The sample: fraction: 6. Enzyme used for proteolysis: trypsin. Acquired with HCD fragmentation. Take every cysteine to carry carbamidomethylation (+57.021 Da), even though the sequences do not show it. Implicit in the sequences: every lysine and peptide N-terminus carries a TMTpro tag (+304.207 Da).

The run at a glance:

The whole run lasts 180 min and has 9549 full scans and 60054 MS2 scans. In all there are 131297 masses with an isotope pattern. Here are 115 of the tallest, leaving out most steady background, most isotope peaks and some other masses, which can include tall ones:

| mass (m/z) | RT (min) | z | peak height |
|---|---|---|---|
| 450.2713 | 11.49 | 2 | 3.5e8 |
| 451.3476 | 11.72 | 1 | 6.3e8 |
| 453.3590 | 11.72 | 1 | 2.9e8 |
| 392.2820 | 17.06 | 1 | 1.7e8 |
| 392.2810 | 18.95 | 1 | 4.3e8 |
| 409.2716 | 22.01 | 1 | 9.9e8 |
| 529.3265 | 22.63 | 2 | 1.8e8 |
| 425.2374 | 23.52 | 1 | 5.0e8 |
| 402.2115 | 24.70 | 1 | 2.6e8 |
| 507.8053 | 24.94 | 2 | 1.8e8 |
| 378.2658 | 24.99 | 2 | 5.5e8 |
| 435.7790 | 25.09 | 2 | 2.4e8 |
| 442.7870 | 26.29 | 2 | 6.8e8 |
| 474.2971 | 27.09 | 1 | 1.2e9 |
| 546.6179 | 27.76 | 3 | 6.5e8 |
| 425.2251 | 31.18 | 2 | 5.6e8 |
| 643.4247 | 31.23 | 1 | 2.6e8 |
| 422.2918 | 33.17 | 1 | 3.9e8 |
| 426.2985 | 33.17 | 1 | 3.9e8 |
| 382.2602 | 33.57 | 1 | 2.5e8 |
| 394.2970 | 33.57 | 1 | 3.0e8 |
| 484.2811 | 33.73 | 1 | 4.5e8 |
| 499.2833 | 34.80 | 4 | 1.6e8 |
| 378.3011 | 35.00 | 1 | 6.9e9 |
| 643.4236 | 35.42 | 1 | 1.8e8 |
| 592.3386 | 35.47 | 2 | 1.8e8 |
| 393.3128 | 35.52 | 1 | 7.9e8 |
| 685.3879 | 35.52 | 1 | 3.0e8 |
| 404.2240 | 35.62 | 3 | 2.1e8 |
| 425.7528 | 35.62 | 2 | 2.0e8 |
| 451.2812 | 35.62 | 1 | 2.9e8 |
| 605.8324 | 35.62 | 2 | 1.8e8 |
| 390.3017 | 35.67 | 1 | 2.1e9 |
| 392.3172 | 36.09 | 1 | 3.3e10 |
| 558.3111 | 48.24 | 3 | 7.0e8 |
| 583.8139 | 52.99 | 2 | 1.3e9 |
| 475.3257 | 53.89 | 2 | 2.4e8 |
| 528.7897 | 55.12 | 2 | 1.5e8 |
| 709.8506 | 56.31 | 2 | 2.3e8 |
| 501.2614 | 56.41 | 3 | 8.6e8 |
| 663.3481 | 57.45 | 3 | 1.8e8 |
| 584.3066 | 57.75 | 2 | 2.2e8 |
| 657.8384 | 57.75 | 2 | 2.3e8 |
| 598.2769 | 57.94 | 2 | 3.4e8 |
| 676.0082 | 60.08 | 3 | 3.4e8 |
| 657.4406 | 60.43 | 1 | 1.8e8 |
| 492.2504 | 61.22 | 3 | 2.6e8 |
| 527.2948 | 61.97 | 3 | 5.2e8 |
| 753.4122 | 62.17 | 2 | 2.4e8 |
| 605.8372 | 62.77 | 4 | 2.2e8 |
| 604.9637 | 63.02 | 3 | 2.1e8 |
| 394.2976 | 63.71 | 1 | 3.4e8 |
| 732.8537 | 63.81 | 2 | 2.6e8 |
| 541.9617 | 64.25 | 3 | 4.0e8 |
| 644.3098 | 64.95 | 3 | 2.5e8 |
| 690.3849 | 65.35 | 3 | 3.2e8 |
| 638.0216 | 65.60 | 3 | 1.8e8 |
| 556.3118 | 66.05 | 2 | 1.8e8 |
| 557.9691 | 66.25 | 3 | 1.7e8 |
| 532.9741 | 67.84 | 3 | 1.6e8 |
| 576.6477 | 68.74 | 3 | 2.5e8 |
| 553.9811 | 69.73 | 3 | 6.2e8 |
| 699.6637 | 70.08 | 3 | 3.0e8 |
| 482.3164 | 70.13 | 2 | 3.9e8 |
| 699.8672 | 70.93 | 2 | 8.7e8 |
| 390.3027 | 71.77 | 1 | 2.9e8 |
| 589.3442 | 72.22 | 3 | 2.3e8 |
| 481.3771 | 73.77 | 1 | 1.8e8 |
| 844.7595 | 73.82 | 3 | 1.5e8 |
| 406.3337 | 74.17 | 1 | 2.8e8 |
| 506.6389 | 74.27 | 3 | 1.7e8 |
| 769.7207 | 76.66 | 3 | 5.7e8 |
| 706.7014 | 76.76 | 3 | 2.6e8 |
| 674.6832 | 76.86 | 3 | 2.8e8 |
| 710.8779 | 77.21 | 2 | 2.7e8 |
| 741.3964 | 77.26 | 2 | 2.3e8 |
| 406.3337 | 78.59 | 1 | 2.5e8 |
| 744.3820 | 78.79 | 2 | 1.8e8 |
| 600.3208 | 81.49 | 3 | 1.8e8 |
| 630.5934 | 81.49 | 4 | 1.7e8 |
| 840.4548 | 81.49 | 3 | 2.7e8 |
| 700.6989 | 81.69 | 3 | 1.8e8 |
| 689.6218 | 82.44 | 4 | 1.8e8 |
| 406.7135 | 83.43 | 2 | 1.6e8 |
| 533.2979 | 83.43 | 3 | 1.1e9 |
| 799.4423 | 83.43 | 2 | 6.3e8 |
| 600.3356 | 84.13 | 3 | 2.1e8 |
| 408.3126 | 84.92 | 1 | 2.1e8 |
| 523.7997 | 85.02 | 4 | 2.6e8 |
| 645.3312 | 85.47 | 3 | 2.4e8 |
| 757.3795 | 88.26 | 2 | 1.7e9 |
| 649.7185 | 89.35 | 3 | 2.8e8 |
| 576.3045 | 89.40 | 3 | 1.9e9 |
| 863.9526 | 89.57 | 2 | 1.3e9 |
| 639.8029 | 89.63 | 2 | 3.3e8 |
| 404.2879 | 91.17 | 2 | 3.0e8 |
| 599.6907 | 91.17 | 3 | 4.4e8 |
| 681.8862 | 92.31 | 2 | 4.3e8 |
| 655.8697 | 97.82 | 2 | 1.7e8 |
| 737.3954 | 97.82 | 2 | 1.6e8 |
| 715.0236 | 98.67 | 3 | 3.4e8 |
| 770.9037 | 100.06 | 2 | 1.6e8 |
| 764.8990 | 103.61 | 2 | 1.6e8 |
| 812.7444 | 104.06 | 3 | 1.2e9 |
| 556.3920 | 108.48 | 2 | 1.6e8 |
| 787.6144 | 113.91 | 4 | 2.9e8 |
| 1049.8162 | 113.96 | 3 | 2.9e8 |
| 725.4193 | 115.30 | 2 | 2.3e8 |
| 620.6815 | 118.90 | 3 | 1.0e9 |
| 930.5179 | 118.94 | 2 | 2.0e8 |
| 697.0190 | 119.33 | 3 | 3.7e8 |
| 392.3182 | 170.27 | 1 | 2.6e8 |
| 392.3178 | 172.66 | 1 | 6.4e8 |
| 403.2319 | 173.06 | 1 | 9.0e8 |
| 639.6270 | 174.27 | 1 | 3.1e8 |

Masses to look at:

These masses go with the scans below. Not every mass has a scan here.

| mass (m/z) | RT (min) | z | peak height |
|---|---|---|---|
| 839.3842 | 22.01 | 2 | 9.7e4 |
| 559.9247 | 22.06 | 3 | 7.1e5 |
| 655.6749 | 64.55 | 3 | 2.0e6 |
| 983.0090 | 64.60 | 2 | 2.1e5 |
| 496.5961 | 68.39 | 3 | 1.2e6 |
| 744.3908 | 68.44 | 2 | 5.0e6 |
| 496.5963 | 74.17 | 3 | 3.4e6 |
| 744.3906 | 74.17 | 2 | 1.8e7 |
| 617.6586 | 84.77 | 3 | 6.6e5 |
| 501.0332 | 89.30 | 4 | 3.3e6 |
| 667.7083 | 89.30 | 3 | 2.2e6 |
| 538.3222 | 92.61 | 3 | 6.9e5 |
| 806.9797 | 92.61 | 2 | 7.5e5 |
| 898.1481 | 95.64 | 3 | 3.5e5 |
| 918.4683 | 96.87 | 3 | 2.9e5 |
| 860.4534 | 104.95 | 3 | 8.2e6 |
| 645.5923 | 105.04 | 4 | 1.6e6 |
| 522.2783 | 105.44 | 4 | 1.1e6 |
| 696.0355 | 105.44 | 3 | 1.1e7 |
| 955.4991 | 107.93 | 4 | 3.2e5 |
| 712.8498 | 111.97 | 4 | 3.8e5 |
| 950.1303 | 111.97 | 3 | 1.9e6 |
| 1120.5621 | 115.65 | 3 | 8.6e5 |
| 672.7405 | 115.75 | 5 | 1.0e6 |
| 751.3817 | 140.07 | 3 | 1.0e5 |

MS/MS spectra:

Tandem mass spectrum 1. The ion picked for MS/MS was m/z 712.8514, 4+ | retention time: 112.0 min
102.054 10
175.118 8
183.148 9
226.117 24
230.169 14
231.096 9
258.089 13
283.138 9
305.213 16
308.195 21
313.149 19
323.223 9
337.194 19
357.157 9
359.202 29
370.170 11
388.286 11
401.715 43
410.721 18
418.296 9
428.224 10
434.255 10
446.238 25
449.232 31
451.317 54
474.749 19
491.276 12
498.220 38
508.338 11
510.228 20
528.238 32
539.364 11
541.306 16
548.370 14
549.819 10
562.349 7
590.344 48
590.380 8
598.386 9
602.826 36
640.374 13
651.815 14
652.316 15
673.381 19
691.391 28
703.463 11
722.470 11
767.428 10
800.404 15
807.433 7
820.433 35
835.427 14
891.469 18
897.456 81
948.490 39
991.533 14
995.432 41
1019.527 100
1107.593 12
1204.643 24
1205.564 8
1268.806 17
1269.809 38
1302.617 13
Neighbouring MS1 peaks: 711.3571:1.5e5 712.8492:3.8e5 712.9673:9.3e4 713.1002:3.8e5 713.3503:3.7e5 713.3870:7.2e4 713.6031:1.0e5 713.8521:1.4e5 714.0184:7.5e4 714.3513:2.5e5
First choice: EGVTEAGAPQGSSAPPLPCVLS(ph)PSR (0.98)
Ion assignments: immonium E = 102.054, y1 = 175.118, int. PQ = 226.117, int. TE = 231.096, int. PC = 258.089, int. PQG = 283.138, cleaved tag = 305.213, int. PPL = 308.195, int. PCV = 357.157, y3 = 359.202, int. PQGS = 370.170, y4-H3PO4 = 428.224, b1 = 434.255, y8-H3PO4++ = 449.232, b2 = 491.276, y8++ = 498.220, int. PQGSSA = 528.238, y5-H3PO4 = 541.306, a3 = 562.349, b3 = 590.344, y11-H3PO4++ = 602.826, y6-H3PO4 = 640.374, y11++ = 651.815, y11++ isotope = 652.316, b4-H2O = 673.381, b4 = 691.391, y7-H3PO4 = 800.404, b5 = 820.433, b6 = 891.469, y8-H3PO4 = 897.456, b7 = 948.490, a8 = 991.533, y8 = 995.432, b8 = 1019.527, y10-H3PO4 = 1107.593, y11-H3PO4 = 1204.643, y10 = 1205.564, y11 = 1302.617

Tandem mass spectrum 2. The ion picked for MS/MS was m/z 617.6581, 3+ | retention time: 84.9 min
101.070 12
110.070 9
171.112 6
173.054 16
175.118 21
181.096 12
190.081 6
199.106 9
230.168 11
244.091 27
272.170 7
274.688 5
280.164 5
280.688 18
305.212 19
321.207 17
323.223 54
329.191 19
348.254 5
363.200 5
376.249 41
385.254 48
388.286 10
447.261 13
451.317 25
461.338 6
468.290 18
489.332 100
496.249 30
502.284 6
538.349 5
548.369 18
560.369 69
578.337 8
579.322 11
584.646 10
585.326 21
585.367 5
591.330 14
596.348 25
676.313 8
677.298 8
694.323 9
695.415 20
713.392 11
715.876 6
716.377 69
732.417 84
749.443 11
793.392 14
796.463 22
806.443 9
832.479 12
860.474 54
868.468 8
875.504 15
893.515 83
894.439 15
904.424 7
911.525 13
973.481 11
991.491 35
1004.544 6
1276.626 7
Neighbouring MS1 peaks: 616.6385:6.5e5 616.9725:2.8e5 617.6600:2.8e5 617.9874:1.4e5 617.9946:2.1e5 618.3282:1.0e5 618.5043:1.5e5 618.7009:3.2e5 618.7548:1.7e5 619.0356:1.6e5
First choice: ALAGDQPTVQT(ph)PLR (0.99)
Ion assignments: immonium Q = 101.070, int. PT-CO = 171.112, int. GD = 173.054, y1 = 175.118, int. PT-H2O = 181.096, int. PT = 199.106, int. DQ = 244.091, cleaved tag = 305.212, a1 = 348.254, b1 = 376.249, y3 = 385.254, y8-H3PO4++ = 447.261, a2 = 461.338, y4-H3PO4 = 468.290, b2 = 489.332, y8++ = 496.249, b3 = 560.369, y5-H3PO4 = 596.348, y5-H2O = 676.313, y5-NH3 = 677.298, y5 = 694.323, y6-H3PO4 = 695.415, b5 = 732.417, y6 = 793.392, y7-H3PO4 = 796.463, a6 = 832.479, b6 = 860.474, y8-H3PO4 = 893.515, y7 = 894.439, y8-H2O = 973.481, y8 = 991.491

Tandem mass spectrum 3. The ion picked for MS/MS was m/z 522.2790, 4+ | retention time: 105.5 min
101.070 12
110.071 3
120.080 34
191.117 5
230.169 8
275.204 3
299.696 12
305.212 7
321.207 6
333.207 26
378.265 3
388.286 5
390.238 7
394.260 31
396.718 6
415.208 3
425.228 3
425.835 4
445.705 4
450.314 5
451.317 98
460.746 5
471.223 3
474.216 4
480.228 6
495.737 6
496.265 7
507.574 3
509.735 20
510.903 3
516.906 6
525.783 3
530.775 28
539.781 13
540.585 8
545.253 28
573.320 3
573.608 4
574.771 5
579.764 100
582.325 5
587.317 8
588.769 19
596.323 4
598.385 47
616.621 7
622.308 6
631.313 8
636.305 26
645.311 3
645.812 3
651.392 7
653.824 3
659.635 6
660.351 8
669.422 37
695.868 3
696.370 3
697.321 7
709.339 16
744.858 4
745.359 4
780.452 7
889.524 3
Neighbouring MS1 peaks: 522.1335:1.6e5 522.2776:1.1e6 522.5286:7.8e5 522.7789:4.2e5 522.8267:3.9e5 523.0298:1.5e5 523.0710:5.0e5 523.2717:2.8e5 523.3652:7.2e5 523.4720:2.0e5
First choice: RFS(ph)DGAASIQAFK (0.95)
Ion assignments: immonium Q = 101.070, immonium F = 120.080, y2++ = 299.696, cleaved tag = 305.212, b4-H3PO4++ = 396.718, b5-H3PO4++ = 425.228, b4++ = 445.705, y1 = 451.317, b6-H3PO4++ = 460.746, b5++ = 474.216, b7-H3PO4++ = 496.265, b6++ = 509.735, b8-H3PO4++ = 539.781, b7++ = 545.253, b8-H2O++ = 579.764, b8++ = 588.769, b9-H3PO4++ = 596.323, y2 = 598.385, b9-H2O++ = 636.305, b9++ = 645.311, b9++ isotope = 645.812, b10-H3PO4++ = 660.351, y3 = 669.422, b11-H3PO4++ = 695.868, b11-H3PO4++ isotope = 696.370, b10++ = 709.339, b11++ = 744.858, b11++ isotope = 745.359, y4-NH3 = 780.452

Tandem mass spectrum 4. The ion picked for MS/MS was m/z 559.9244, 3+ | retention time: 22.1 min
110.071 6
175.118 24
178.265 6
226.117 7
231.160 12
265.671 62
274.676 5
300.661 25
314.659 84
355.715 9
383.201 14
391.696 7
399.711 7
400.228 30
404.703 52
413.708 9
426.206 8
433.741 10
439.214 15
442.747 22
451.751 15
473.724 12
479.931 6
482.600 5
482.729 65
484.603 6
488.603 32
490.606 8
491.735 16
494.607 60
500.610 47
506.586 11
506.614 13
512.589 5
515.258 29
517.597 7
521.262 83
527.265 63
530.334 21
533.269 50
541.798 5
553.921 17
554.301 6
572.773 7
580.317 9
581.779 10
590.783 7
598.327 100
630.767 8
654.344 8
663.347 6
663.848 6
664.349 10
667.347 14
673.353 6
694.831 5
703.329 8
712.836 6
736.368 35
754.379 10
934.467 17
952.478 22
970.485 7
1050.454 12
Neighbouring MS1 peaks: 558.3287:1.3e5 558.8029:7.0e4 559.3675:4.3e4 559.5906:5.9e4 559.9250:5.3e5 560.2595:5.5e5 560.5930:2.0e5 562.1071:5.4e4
First choice: RS(ph)PTSS(ph)PTPQR (0.95)
Ion assignments: y1 = 175.118, int. PQ = 226.117, b1++ = 231.160, b2-H3PO4++ = 265.671, b2++ = 314.659, y3-NH3 = 383.201, y3 = 400.228, b4-H2O++ = 404.703, b4++ = 413.708, b6-H3PO4++ = 491.735, precursor-H3PO4+++ = 527.265, b2-H3PO4 = 530.334, precursor-H2O+++ = 553.921, y5-H2O = 580.317, b8-H3PO4++ = 590.783, y5 = 598.327, b8-H2O++ = 630.767, y6-H3PO4 = 667.347, y7-H3PO4 = 754.379, y9-H3PO4 = 952.478, y9 = 1050.454

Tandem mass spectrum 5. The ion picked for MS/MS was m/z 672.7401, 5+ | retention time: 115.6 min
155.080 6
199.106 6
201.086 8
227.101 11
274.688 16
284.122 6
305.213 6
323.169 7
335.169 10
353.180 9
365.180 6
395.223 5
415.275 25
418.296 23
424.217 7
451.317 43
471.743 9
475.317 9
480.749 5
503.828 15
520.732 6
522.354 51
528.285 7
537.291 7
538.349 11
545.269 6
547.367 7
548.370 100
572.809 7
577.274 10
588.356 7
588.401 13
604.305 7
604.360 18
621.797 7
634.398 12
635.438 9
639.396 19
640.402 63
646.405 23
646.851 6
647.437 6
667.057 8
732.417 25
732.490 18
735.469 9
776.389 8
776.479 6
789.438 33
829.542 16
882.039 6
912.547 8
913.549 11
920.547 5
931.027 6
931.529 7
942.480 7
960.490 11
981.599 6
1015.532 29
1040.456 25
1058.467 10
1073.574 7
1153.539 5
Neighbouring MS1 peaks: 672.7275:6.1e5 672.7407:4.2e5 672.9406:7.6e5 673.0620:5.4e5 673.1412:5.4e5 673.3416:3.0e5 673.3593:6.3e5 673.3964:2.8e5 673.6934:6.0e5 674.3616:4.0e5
First choice: LGEQGPEPGPT(ph)PPQT(ph)PTPPSTPPLAK (0.20) / LGEQGPEPGPTPPQT(ph)PT(ph)PPSTPPLAK (0.15) / LGEQGPEPGPT(ph)PPQTPT(ph)PPSTPPLAK (0.15) / LGEQGPEPGPTPPQTPT(ph)PPST(ph)PPLAK (0.10)
Same sequence; the site is what is uncertain.
Ion assignments for the leading candidate: int. GPE = 284.122, cleaved tag = 305.213, int. PPQ = 323.169, y5++ = 415.275, b1 = 418.296, y1 = 451.317, b2 = 475.317, y2 = 522.354, b3 = 604.360, y3 = 635.438, b4 = 732.417, y4 = 732.490, b5 = 789.438, y5 = 829.542, b7 = 1015.532

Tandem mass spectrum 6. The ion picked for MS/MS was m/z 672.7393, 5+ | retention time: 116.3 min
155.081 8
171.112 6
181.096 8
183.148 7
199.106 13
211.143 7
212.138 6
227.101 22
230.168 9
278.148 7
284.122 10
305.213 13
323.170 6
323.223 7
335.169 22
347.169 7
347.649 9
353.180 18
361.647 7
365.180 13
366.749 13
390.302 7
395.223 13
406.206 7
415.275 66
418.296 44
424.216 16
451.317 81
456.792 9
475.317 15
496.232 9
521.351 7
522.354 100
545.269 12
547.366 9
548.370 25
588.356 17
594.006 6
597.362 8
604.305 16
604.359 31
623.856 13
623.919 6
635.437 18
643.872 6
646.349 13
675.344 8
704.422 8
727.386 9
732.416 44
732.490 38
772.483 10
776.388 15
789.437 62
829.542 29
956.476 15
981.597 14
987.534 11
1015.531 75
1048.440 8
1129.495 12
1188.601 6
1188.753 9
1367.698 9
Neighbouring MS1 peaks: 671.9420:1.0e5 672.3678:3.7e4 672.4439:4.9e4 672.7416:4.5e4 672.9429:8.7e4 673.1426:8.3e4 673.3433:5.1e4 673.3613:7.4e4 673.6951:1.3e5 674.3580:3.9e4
First choice: LGEQGPEPGPTPPQTPT(ph)PPST(ph)PPLAK (0.45) / LGEQGPEPGPTPPQT(ph)PTPPST(ph)PPLAK (0.35) / LGEQGPEPGPT(ph)PPQTPTPPST(ph)PPLAK (0.10)
Same sequence; the site is what is uncertain.
Ion assignments for the leading candidate: int. GP = 155.081, int. PT-CO = 171.112, int. PT-H2O = 181.096, int. PL-CO = 183.148, int. PT = 199.106, int. PL = 211.143, int. PE = 227.101, int. GPE = 284.122, cleaved tag = 305.213, int. PPQ = 323.170, int. PGPT = 353.180, y4++ = 366.749, a1 = 390.302, y5++ = 415.275, b1 = 418.296, int. TPPQ = 424.216, y1 = 451.317, y6-H3PO4++ = 456.792, b2 = 475.317, y2 = 522.354, y9-H3PO4++ = 597.362, b3 = 604.359, y3 = 635.437, y9++ = 646.349, a4 = 704.422, b4 = 732.416, y4 = 732.490, b5 = 789.437, y5 = 829.542, a7 = 987.534, b7 = 1015.531, y20-H3PO4++ = 1188.601, b11 = 1367.698

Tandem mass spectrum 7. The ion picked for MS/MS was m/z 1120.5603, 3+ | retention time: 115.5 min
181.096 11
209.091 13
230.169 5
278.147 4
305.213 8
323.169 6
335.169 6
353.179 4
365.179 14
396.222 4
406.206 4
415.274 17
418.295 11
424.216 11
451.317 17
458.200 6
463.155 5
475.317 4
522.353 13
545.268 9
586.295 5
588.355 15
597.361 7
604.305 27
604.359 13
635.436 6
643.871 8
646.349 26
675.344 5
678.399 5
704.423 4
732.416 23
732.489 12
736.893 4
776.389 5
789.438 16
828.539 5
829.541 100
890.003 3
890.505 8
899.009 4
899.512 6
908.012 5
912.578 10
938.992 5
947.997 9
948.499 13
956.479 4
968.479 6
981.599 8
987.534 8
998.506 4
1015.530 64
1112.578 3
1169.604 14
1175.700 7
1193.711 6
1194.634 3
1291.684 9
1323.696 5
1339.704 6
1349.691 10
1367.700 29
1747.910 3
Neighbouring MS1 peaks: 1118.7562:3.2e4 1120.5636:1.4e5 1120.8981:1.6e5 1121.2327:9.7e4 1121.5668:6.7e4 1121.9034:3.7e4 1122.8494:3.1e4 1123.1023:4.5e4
First choice: LGEQGPEPGPTPPQT(ph)PTPPST(ph)PPLAK (0.45) / LGEQGPEPGPTPPQTPT(ph)PPST(ph)PPLAK (0.40) / LGEQGPEPGPT(ph)PPQTPTPPST(ph)PPLAK (0.05)
Same sequence; the site is what is uncertain.
Ion assignments for the leading candidate: cleaved tag = 305.213, int. PPQ = 323.169, int. PGPT = 353.179, y5++ = 415.274, b1 = 418.295, int. TPPQ = 424.216, y1 = 451.317, int. PPST(ph) = 463.155, b2 = 475.317, y2 = 522.353, y9-H3PO4++ = 597.361, b3 = 604.359, y3 = 635.436, y9++ = 646.349, a4 = 704.423, b4 = 732.416, y4 = 732.489, b5 = 789.438, y5 = 829.541, y6-H3PO4 = 912.578, y15-H3PO4++ = 947.997, y15-H3PO4++ isotope = 948.499, a7 = 987.534, b7-NH3 = 998.506, b7 = 1015.530, b8 = 1112.578, b9 = 1169.604, y9-H3PO4 = 1193.711, y8 = 1194.634, y9 = 1291.684, a11 = 1339.704, b11-H2O = 1349.691, b11 = 1367.700

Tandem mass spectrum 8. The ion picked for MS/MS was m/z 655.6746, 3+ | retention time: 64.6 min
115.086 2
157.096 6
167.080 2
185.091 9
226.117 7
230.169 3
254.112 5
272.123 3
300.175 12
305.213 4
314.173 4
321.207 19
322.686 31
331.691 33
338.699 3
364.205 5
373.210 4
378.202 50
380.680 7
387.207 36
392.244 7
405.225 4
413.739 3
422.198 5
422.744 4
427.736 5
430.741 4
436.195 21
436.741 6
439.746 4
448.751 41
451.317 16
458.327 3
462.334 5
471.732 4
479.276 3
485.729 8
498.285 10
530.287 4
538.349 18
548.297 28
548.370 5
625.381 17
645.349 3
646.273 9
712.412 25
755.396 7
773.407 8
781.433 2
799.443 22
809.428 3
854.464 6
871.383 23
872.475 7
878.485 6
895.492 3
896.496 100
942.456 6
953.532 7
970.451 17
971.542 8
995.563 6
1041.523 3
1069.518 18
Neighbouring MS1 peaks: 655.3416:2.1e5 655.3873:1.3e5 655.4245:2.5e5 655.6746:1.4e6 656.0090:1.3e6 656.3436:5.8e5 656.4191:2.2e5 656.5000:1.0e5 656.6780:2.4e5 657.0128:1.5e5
First choice: SSS(ph)PQVVPSSSSK (0.98)
Ion assignments: int. PS-CO = 157.096, int. PS-H2O = 167.080, int. PS = 185.091, int. PQ = 226.117, int. PSS-H2O = 254.112, int. PSS = 272.123, cleaved tag = 305.213, b1 = 392.244, y6-H2O++ = 439.746, y6++ = 448.751, y1 = 451.317, b2 = 479.276, y7++ = 498.285, y2 = 538.349, b3-H3PO4 = 548.297, y3 = 625.381, b4-H3PO4 = 645.349, b3 = 646.273, y4 = 712.412, b5-H3PO4 = 773.407, y5-H2O = 781.433, y5 = 799.443, b5 = 871.383, b6-H3PO4 = 872.475, y6-H2O = 878.485, y6 = 896.496, a6 = 942.456, b6 = 970.451, b7-H3PO4 = 971.542, y7 = 995.563, a7 = 1041.523, b7 = 1069.518

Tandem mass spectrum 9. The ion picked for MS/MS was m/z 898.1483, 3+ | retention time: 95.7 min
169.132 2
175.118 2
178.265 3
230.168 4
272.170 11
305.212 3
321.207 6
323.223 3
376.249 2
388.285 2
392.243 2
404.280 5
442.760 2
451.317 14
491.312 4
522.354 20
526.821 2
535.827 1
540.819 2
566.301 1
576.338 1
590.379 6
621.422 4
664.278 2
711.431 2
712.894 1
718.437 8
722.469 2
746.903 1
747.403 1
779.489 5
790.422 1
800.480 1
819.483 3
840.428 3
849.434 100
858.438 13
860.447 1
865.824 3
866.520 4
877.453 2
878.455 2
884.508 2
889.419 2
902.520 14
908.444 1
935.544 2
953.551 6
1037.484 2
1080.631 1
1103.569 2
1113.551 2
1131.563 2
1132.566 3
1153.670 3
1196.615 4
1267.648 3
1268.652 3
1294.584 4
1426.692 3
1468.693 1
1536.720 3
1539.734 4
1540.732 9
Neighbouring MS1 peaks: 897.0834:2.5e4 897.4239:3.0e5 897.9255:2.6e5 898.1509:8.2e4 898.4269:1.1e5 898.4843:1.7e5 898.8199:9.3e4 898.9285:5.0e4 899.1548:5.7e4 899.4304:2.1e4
First choice: SVVQTT(ph)PVAGSQSLSSGTVAK (0.98)
Ion assignments: cleaved tag = 305.212, b1 = 392.243, y1 = 451.317, b2 = 491.312, y2 = 522.354, b3 = 590.379, y3 = 621.422, b4 = 718.437, y4 = 722.469, y5 = 779.489, b5 = 819.483, y6 = 866.520, b6-H3PO4 = 902.520, y7-H2O = 935.544, y7 = 953.551, y9 = 1153.670, b8 = 1196.615, b9 = 1267.648, b9 isotope = 1268.652

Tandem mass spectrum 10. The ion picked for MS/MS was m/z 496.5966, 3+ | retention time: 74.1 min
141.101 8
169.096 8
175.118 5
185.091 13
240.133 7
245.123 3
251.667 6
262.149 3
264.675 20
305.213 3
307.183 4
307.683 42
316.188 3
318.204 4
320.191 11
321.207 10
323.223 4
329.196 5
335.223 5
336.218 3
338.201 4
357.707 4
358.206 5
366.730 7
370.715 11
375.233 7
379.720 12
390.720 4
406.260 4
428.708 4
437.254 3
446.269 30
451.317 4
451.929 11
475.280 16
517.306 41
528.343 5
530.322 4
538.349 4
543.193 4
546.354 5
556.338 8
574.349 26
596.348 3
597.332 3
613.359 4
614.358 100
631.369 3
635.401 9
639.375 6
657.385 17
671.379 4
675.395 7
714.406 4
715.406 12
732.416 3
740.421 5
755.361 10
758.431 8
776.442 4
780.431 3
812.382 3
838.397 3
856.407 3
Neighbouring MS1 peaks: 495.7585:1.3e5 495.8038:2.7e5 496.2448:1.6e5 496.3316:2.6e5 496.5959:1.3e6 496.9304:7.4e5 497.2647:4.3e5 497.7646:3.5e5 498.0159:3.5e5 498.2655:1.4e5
First choice: TS(ph)VTTPAALSR (0.98)
Ion assignments: int. PA-CO = 141.101, int. PA = 169.096, y1 = 175.118, int. PAA = 240.133, y2-NH3 = 245.123, y2 = 262.149, cleaved tag = 305.213, y6++ = 307.683, y7++ = 358.206, y3 = 375.233, b1 = 406.260, y4 = 446.269, b2-H3PO4 = 475.280, y5 = 517.306, b3-H3PO4 = 574.349, y6-H2O = 596.348, y6-NH3 = 597.332, y6 = 614.358, b4-H3PO4 = 675.395, y7 = 715.406, b4-H2O = 755.361, b5-H3PO4 = 776.442, b5-H2O = 856.407

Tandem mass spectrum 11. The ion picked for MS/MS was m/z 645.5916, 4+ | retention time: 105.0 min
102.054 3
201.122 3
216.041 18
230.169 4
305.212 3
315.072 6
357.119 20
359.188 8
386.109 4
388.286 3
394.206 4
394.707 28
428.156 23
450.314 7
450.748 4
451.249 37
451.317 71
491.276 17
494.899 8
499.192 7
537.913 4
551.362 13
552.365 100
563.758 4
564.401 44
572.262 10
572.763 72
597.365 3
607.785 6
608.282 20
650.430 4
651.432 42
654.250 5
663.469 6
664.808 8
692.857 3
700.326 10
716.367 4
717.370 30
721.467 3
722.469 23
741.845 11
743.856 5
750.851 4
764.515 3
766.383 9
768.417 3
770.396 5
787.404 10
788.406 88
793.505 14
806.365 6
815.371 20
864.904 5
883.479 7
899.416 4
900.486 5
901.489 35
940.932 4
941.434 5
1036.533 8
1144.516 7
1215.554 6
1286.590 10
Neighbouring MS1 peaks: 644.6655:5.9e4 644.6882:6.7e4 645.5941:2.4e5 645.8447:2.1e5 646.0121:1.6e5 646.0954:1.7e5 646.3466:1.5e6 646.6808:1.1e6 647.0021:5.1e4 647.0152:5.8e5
First choice: SS(ph)LRGEAENATEVSTVLK (0.50) / S(ph)SLRGEAENATEVSTVLK (0.35)
Same sequence; the site is what is uncertain.
Ion assignments for the leading candidate: immonium E = 102.054, cleaved tag = 305.212, y1 = 451.317, y2 = 564.401, b8++ = 607.785, y3 = 663.469, b9++ = 664.808, b10++ = 700.326, b11-H2O++ = 741.845, b11++ = 750.851, y4 = 764.515, b12-H3PO4++ = 766.383, b12-H2O++ = 806.365, b12++ = 815.371, b13++ = 864.904, b14-H2O++ = 899.416

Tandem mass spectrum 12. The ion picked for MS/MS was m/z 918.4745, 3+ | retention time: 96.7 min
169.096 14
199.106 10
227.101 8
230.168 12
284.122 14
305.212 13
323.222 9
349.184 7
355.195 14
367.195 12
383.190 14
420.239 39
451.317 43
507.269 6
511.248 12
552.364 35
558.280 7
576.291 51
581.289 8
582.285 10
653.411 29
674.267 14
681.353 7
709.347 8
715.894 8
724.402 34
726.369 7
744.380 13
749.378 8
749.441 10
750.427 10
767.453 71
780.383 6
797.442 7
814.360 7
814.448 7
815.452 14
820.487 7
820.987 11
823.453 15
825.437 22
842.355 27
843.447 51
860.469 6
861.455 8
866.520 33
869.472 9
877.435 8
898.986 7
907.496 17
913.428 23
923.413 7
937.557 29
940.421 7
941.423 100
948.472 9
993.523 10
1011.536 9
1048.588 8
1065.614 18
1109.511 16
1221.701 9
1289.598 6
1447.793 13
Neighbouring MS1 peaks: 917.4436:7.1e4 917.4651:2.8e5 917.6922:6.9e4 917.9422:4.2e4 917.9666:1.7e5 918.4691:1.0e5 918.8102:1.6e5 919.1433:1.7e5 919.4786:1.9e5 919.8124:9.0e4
First choice: NSSPAVPAPT(ph)PEGVQAVNTTK (0.85)
Ion assignments: int. PA = 169.096, int. PE-CO = 199.106, int. PE = 227.101, int. PEG = 284.122, cleaved tag = 305.212, int. SPAV = 355.195, int. PEGV = 383.190, y1 = 451.317, int. PEGVQ = 511.248, y2 = 552.364, b3-NH3 = 576.291, int. PEGVQA = 582.285, y3 = 653.411, y11-NH3++ = 715.894, y11++ = 724.402, b5-NH3 = 744.380, y4-H2O = 749.441, y4-NH3 = 750.427, y4 = 767.453, y13-H3PO4++ = 814.448, b6-NH3 = 843.447, b6 = 860.469, y5 = 866.520, y6 = 937.557, b8-NH3 = 1011.536, y7-NH3 = 1048.588, y7 = 1065.614, y9 = 1221.701, b10-NH3 = 1289.598, y11 = 1447.793

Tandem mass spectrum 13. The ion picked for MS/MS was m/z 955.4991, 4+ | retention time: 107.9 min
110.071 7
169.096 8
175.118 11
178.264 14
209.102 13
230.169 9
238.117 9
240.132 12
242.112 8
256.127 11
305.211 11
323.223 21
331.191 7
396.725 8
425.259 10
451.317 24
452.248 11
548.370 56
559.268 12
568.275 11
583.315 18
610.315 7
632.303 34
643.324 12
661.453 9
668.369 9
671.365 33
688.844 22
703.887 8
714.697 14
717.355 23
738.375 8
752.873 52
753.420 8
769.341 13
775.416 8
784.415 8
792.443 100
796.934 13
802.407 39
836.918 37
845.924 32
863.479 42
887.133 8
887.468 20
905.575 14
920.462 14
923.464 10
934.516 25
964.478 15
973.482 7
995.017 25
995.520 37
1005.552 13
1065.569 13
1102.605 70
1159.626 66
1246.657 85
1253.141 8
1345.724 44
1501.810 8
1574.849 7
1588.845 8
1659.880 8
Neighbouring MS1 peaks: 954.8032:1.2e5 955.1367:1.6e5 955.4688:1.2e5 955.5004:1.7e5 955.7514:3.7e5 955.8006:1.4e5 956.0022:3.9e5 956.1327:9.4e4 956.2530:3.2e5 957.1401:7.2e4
First choice: AHSS(ph)PASLQLGAVSPGTLTASGVVSGPAAAPAAQHLR (0.65) / AHS(ph)SPASLQLGAVSPGTLTASGVVSGPAAAPAAQHLR (0.25) / AHSSPAS(ph)LQLGAVSPGTLTASGVVSGPAAAPAAQHLR (0.05)
Same sequence; the site is what is uncertain.
Ion assignments for the leading candidate: immonium H = 110.071, int. PA = 169.096, y1 = 175.118, int. PAS-H2O = 238.117, int. PAA = 240.132, int. SPG = 242.112, int. PAS = 256.127, cleaved tag = 305.211, y7++ = 396.725, y3 = 425.259, b8-H2O++ = 559.268, b8++ = 568.275, b9-H3PO4++ = 583.315, b9++ = 632.303, b11-H3PO4++ = 668.369, b10++ = 688.844, b12-H3PO4++ = 703.887, b11++ = 717.355, b12++ = 752.873, b13-H3PO4++ = 753.420, y7-NH3 = 775.416, y7 = 792.443, b14-H3PO4++ = 796.934, b13++ = 802.407, b14-H2O++ = 836.918, b14++ = 845.924, y8 = 863.479, y9 = 934.516, b17-H2O++ = 964.478, b17++ = 973.482, y10 = 1005.552, y11 = 1102.605, y12 = 1159.626, y13 = 1246.657, y14 = 1345.724, y16 = 1501.810, y17 = 1588.845, y18 = 1659.880

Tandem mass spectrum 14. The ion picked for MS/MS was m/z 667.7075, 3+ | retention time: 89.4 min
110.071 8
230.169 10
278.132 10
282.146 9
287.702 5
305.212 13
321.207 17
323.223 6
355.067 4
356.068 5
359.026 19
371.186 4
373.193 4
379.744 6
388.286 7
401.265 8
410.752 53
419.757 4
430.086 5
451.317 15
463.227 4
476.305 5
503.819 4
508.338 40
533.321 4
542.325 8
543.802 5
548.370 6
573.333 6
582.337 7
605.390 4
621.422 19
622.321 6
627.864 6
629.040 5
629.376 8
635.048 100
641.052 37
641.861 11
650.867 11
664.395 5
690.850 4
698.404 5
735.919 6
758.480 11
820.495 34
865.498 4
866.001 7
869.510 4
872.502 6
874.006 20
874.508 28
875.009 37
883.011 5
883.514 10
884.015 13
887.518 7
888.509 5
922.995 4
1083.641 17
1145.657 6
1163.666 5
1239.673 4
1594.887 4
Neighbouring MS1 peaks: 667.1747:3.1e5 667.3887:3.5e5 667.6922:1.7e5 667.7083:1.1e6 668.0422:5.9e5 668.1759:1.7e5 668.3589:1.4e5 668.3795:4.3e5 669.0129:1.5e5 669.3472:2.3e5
First choice: LRYT(ph)PVEHLGK (0.99)
Ion assignments: immonium H = 110.071, b2++ = 287.702, cleaved tag = 305.212, y4++ = 379.744, b4-H3PO4++ = 410.752, y1 = 451.317, int. PVEH = 463.227, y2 = 508.338, y7-H2O++ = 533.321, y7++ = 542.325, b7-H3PO4++ = 573.333, y3 = 621.422, b7++ = 622.321, precursor-H3PO4+++ = 635.048, b8-H3PO4++ = 641.861, b8++ = 690.850, b9-H3PO4++ = 698.404, y4 = 758.480, b4-H3PO4 = 820.495, y5-H2O = 869.510, y5 = 887.518, y7 = 1083.641, b7-H3PO4 = 1145.657

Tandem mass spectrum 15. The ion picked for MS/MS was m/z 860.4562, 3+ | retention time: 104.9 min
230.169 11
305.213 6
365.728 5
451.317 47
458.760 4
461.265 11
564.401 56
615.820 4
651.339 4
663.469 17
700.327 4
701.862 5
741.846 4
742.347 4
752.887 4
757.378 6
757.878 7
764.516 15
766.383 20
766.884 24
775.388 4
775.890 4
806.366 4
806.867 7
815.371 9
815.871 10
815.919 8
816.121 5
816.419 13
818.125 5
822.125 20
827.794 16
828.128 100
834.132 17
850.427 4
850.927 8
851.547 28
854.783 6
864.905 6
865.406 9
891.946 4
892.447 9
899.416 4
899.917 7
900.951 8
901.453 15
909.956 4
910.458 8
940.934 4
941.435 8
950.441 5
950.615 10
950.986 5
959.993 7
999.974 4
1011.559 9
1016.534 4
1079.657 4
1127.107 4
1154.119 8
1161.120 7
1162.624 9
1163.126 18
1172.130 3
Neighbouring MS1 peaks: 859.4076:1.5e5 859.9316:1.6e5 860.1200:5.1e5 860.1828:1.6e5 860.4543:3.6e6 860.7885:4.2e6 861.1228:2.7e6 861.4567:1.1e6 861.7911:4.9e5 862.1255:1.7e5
First choice: S(ph)SLRGEAENATEVSTVLK (0.50) / SS(ph)LRGEAENATEVSTVLK (0.50)
Same sequence; the site is what is uncertain.
Ion assignments for the leading candidate: cleaved tag = 305.213, b4-H3PO4++ = 365.728, y1 = 451.317, b6-H3PO4++ = 458.760, b2-H3PO4 = 461.265, y2 = 564.401, b9-H3PO4++ = 615.820, b10-H3PO4++ = 651.339, y3 = 663.469, b10++ = 700.327, b11-H3PO4++ = 701.862, b11-H2O++ = 741.846, b11-H2O++ isotope = 742.347, y4 = 764.516, b12-H3PO4++ = 766.383, b12-H3PO4++ isotope = 766.884, b12-H2O++ = 806.366, b12-H2O++ isotope = 806.867, b12++ = 815.371, b12++ isotope = 815.871, b13-H3PO4++ = 815.919, b13-H3PO4++ isotope = 816.419, precursor-H3PO4+++ = 827.794, y5 = 851.547, precursor-NH3+++ = 854.783, b13++ = 864.905, b13++ isotope = 865.406, b14-H2O++ = 899.416, b14-H2O++ isotope = 899.917, b15-H3PO4++ = 909.956, b15-H3PO4++ isotope = 910.458, y6 = 950.615, b16-NH3++ = 999.974, y7 = 1079.657

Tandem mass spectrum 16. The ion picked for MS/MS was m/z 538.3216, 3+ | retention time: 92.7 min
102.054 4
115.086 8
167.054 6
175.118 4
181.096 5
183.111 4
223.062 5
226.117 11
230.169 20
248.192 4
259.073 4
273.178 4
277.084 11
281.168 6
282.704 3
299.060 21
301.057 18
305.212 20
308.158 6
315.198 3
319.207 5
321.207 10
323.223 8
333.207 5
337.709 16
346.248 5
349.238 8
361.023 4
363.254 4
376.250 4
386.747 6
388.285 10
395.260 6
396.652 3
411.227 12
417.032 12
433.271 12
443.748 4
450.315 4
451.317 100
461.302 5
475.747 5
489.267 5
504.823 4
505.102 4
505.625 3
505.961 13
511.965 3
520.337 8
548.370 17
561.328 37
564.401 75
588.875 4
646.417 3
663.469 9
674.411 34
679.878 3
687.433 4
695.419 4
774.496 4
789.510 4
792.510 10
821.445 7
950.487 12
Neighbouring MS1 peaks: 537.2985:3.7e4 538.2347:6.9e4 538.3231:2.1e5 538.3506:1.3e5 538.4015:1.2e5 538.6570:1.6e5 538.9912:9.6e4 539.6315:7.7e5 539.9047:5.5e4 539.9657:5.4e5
First choice: QQLM(ox)EVLK (0.99)
Ion assignments: immonium E = 102.054, int. M(ox)E-H2O = 259.073, int. M(ox)E = 277.084, y2++ = 282.704, cleaved tag = 305.212, b1 = 433.271, y1 = 451.317, b2 = 561.328, y2 = 564.401, a3 = 646.417, y3 = 663.469, b3 = 674.411, y4-H2O = 774.496, y4 = 792.510, b4 = 821.445, b5 = 950.487

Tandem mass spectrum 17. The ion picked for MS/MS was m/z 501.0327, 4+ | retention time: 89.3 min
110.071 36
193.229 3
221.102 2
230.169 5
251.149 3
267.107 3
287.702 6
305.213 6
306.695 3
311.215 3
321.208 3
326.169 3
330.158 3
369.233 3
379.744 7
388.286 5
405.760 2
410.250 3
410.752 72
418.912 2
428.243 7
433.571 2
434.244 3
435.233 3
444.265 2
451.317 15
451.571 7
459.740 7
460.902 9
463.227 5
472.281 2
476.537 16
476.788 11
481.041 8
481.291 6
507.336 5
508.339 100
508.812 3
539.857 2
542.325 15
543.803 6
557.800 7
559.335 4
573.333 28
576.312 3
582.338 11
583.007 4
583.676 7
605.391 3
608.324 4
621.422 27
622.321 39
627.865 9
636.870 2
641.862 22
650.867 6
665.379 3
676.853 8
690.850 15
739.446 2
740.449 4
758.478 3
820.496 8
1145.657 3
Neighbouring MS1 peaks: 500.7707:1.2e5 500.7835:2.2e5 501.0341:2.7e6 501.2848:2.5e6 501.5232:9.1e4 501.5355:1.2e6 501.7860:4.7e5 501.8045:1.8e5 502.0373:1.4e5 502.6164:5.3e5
The same neutral mass as scan 14, in a different charge state and at about the same time. The peaks in common include scan 14's b7++, b8++, y1, y2, y3, y4, y4++ and y7++.
First choice: LRYT(ph)PVEHLGK (0.99)
Ion assignments: immonium H = 110.071, int. HL = 251.149, int. EH = 267.107, b2++ = 287.702, cleaved tag = 305.213, y3++ = 311.215, int. PVE = 326.169, b3++ = 369.233, y4++ = 379.744, b4-H3PO4++ = 410.752, y5++ = 444.265, y1 = 451.317, b4++ = 459.740, b8+++ = 460.902, int. PVEH = 463.227, precursor-H3PO4++++ = 476.537, precursor-H3PO4++++ isotope = 476.788, y2 = 508.339, b6-H3PO4++ = 508.812, y7++ = 542.325, b6++ = 557.800, b7-H3PO4++ = 573.333, int. PVEHL = 576.312, y3 = 621.422, b7++ = 622.321, b8-H3PO4++ = 641.862, y9-H3PO4++ = 665.379, b8++ = 690.850, y4 = 758.478, b4-H3PO4 = 820.496, b7-H3PO4 = 1145.657

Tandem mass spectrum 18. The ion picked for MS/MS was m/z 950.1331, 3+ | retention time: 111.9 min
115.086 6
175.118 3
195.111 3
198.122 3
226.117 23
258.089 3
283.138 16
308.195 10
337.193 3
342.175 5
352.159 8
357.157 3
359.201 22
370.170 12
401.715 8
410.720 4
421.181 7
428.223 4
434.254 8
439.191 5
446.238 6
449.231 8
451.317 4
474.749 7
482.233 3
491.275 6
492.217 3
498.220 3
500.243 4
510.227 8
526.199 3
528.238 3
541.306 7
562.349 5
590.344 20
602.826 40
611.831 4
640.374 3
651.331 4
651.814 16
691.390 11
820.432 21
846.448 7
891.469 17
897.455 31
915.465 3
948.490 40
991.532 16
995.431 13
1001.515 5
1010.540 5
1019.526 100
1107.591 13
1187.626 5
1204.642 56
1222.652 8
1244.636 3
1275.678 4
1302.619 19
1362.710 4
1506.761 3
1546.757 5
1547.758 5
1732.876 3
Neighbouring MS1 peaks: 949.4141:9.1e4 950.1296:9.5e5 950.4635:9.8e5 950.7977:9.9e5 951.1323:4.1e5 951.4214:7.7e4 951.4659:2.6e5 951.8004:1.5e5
Same neutral mass as scan 1, at another charge and at about the same time. The peaks in common include scan 1's b7, b8, y1, y3, y8, y8++, y11 and y11++.
First choice: EGVTEAGAPQGSSAPPLPCVLS(ph)PSR (0.99)
Ion assignments: y1 = 175.118, int. PP = 195.111, int. PQ-CO = 198.122, int. PQ = 226.117, int. PC = 258.089, int. PQG = 283.138, int. PPL = 308.195, y3-NH3 = 342.175, int. PCV = 357.157, y3 = 359.201, int. PQGS = 370.170, y4-H3PO4 = 428.223, b1 = 434.254, y8-H3PO4++ = 449.231, b2 = 491.275, y8++ = 498.220, y4 = 526.199, int. PQGSSA = 528.238, y5-H3PO4 = 541.306, a3 = 562.349, b3 = 590.344, y11-H3PO4++ = 602.826, y6-H3PO4 = 640.374, y11++ = 651.814, b4 = 691.390, b5 = 820.432, b6 = 891.469, y8-H3PO4 = 897.455, b7 = 948.490, a8 = 991.532, y8 = 995.431, b8-H2O = 1001.515, y9-H3PO4 = 1010.540, b8 = 1019.526, y10-H3PO4 = 1107.591, y11-H3PO4 = 1204.642, b10 = 1244.636, y12-H3PO4 = 1275.678, y11 = 1302.619, y13-H3PO4 = 1362.710, y15-H3PO4 = 1506.761, b14 = 1546.757, b14 isotope = 1547.758

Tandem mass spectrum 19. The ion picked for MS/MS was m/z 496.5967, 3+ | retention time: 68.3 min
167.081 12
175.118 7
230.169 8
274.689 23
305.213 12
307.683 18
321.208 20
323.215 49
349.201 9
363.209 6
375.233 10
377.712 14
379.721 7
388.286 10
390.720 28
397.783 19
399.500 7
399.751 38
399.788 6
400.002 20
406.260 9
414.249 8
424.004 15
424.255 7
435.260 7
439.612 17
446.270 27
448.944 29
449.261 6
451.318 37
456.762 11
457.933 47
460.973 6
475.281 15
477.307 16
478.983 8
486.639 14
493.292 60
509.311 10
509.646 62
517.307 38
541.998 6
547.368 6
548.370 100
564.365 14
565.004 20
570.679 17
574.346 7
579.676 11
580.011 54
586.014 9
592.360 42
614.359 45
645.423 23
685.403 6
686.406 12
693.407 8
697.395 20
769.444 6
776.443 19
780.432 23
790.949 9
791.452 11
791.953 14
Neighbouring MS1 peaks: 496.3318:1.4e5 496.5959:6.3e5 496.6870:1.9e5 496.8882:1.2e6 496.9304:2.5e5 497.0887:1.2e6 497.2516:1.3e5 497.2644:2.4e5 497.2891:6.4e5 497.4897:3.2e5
The same precursor as scan 10, but 6 min earlier. A modification may sit on another residue here, which would move the fragments between the two sites. Shared peaks include scan 10's b1, y1, y3, y4, y5, y6 and y6++.
First choice: TSVTT(ph)PAALSR (0.99)
Ion assignments: y1 = 175.118, cleaved tag = 305.213, y6++ = 307.683, y7-H3PO4++ = 349.201, y3 = 375.233, b1 = 406.260, y4 = 446.270, y9-H3PO4++ = 449.261, b2-H2O = 475.281, b2 = 493.292, y5 = 517.307, a3 = 564.365, b3-H2O = 574.346, b3 = 592.360, y6 = 614.359, b4 = 693.407, y7-H3PO4 = 697.395, b5-H3PO4 = 776.443

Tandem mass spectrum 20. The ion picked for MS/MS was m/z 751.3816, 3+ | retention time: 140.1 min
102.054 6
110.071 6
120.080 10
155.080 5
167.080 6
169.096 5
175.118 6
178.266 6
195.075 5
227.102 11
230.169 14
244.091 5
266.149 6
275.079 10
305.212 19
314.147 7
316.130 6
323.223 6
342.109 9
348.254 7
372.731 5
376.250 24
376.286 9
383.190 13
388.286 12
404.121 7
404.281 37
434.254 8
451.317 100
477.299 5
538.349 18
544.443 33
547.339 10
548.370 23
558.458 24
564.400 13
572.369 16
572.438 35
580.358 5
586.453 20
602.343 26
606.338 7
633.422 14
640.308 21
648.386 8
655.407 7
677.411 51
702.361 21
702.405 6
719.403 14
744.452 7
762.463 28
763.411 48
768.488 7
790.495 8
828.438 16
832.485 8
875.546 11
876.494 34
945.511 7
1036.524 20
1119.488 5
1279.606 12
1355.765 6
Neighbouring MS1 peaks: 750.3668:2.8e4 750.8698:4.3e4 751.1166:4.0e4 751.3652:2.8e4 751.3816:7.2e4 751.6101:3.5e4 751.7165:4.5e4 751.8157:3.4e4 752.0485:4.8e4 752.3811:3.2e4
First choice: EITDLCNELES(ph)LK (0.99)
Ion assignments: immonium E = 102.054, cleaved tag = 305.212, int. CNE = 404.121, b1 = 434.254, y1 = 451.317, b2 = 547.339, y2 = 564.400, y3-H3PO4 = 633.422, b3 = 648.386, y4-H3PO4 = 762.463, b4 = 763.411, y5-H3PO4 = 875.546, b5 = 876.494, b6 = 1036.524, b8 = 1279.606

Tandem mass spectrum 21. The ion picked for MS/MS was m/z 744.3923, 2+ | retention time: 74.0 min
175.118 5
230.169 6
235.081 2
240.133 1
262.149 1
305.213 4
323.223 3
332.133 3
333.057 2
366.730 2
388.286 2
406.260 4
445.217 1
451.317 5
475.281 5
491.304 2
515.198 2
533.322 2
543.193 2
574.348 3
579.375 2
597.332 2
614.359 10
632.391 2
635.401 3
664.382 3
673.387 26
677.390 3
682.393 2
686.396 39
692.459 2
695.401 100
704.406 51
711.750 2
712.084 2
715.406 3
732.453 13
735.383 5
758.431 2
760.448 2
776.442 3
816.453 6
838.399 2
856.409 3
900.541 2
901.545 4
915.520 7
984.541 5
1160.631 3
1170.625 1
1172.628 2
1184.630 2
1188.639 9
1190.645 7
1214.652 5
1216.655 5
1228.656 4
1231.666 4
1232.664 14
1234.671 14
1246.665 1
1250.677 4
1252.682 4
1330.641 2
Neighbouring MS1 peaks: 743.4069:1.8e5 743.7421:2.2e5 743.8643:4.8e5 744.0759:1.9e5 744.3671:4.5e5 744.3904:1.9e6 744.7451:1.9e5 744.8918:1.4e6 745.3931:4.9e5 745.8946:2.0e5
The same neutral mass as scan 19, at another charge, but 6 min later. A modification may sit on another residue here, which would move the fragments between the two sites. The peaks in common include that scan's b1, y1 and y6.
First choice: TS(ph)VTTPAALSR (0.99)
Ion assignments: y1 = 175.118, int. PAA = 240.133, y2 = 262.149, cleaved tag = 305.213, b1 = 406.260, b2-H3PO4 = 475.281, b3-H3PO4 = 574.348, y6-NH3 = 597.332, y6 = 614.359, precursor-H3PO4++ = 695.401, y7 = 715.406, precursor-H2O++ = 735.383, b5-H3PO4 = 776.442, y8 = 816.453, b5-H2O = 856.409, y9 = 915.520, y10-H3PO4 = 984.541

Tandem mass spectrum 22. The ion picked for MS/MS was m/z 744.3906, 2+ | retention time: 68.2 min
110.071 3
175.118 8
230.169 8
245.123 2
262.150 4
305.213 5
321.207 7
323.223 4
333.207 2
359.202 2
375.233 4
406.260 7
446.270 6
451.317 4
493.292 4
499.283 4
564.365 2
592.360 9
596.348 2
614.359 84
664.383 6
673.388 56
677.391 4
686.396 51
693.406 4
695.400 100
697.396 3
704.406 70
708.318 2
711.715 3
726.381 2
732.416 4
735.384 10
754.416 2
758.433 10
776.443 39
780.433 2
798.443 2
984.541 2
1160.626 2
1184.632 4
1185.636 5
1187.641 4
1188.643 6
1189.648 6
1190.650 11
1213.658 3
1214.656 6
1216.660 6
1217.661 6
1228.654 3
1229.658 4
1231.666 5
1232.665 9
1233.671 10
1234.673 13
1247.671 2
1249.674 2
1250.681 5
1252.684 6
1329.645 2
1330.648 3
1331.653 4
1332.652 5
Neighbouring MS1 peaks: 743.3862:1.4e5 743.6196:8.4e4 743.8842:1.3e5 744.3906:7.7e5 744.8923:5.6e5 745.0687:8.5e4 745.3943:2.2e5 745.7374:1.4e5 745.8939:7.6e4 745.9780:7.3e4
The same neutral mass as scan 10, at another charge, but 6 min earlier. A modification may sit on another residue here, which would move the fragments between the two sites. Recurring here: scan 10's b1, y1, y2, y3, y4 and y6.
First choice: TSVTT(ph)PAALSR (0.99)
Ion assignments: y1 = 175.118, y2-NH3 = 245.123, y2 = 262.150, cleaved tag = 305.213, y3 = 375.233, b1 = 406.260, y4 = 446.270, b2 = 493.292, a3 = 564.365, b3 = 592.360, y6-H2O = 596.348, y6 = 614.359, b4 = 693.406, precursor-H3PO4++ = 695.400, y7-H3PO4 = 697.396, precursor-H2O++ = 735.384, b5-H3PO4 = 776.443, y8-H3PO4 = 798.443, y10-H3PO4 = 984.541

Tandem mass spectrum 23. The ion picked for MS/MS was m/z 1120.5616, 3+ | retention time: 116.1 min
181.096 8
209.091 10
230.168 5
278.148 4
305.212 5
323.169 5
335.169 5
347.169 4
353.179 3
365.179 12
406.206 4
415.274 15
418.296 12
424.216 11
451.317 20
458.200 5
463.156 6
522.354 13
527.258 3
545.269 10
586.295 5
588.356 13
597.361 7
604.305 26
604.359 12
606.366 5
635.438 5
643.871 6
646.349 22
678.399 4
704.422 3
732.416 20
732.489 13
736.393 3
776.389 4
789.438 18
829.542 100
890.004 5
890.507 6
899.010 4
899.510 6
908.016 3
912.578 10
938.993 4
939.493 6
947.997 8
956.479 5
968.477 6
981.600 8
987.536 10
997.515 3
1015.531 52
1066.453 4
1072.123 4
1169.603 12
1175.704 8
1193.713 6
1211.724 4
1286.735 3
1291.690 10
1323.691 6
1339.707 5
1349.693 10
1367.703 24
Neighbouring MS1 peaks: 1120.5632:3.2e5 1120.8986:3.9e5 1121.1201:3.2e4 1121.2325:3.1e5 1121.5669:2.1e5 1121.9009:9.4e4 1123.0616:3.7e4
First choice: LGEQGPEPGPTPPQTPT(ph)PPST(ph)PPLAK (0.80) / LGEQGPEPGPTPPQT(ph)PTPPST(ph)PPLAK (0.10)
Same sequence; the site is what is uncertain.
Ion assignments for the leading candidate: cleaved tag = 305.212, int. PPQ = 323.169, int. PGPT = 353.179, y5++ = 415.274, b1 = 418.296, int. TPPQ = 424.216, y1 = 451.317, int. T(ph)PPS = 463.156, y2 = 522.354, y9-H3PO4++ = 597.361, b3 = 604.359, y3 = 635.438, y9++ = 646.349, a4 = 704.422, b4 = 732.416, y4 = 732.489, y11-H3PO4++ = 736.393, b5 = 789.438, y5 = 829.542, y6-H3PO4 = 912.578, y15-H3PO4++ = 947.997, a7 = 987.536, b7-H2O = 997.515, b7 = 1015.531, b9 = 1169.603, y9-H3PO4 = 1193.713, y9 = 1291.690, a11 = 1339.707, b11-H2O = 1349.693, b11 = 1367.703

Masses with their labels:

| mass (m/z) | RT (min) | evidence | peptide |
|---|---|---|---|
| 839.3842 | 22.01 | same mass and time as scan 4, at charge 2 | RS(ph)PTSS(ph)PTPQR |
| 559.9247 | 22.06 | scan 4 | RS(ph)PTSS(ph)PTPQR |
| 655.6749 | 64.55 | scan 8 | SSS(ph)PQVVPSSSSK |
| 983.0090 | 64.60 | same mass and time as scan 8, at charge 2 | SSS(ph)PQVVPSSSSK |
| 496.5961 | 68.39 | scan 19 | TSVTT(ph)PAALSR |
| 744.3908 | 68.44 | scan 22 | TSVTT(ph)PAALSR |
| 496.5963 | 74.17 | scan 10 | TS(ph)VTTPAALSR |
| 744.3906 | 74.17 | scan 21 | TS(ph)VTTPAALSR |
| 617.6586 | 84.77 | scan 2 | ALAGDQPTVQT(ph)PLR |
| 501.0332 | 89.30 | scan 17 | LRYT(ph)PVEHLGK |
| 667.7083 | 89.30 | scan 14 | LRYT(ph)PVEHLGK |
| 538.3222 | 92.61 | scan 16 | QQLM(ox)EVLK |
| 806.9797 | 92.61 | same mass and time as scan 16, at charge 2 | QQLM(ox)EVLK |
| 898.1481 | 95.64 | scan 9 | SVVQTT(ph)PVAGSQSLSSGTVAK |
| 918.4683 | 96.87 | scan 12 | NSSPAVPAPT(ph)PEGVQAVNTTK |
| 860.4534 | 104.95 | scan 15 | S(ph)SLRGEAENATEVSTVLK (site uncertain) |
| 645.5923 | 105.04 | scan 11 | SS(ph)LRGEAENATEVSTVLK (site uncertain) |
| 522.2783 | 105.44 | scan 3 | RFS(ph)DGAASIQAFK |
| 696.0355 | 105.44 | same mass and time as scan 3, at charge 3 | RFS(ph)DGAASIQAFK |
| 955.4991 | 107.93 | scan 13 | AHSS(ph)PASLQLGAVSPGTLTASGVVSGPAAAPAAQHLR (site uncertain) |
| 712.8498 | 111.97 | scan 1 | EGVTEAGAPQGSSAPPLPCVLS(ph)PSR |
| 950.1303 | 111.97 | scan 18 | EGVTEAGAPQGSSAPPLPCVLS(ph)PSR |
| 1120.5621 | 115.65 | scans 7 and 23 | LGEQGPEPGPTPPQTPT(ph)PPST(ph)PPLAK (site uncertain) |
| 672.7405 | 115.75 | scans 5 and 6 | LGEQGPEPGPTPPQTPT(ph)PPST(ph)PPLAK (site uncertain) |
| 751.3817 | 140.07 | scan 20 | EITDLCNELES(ph)LK |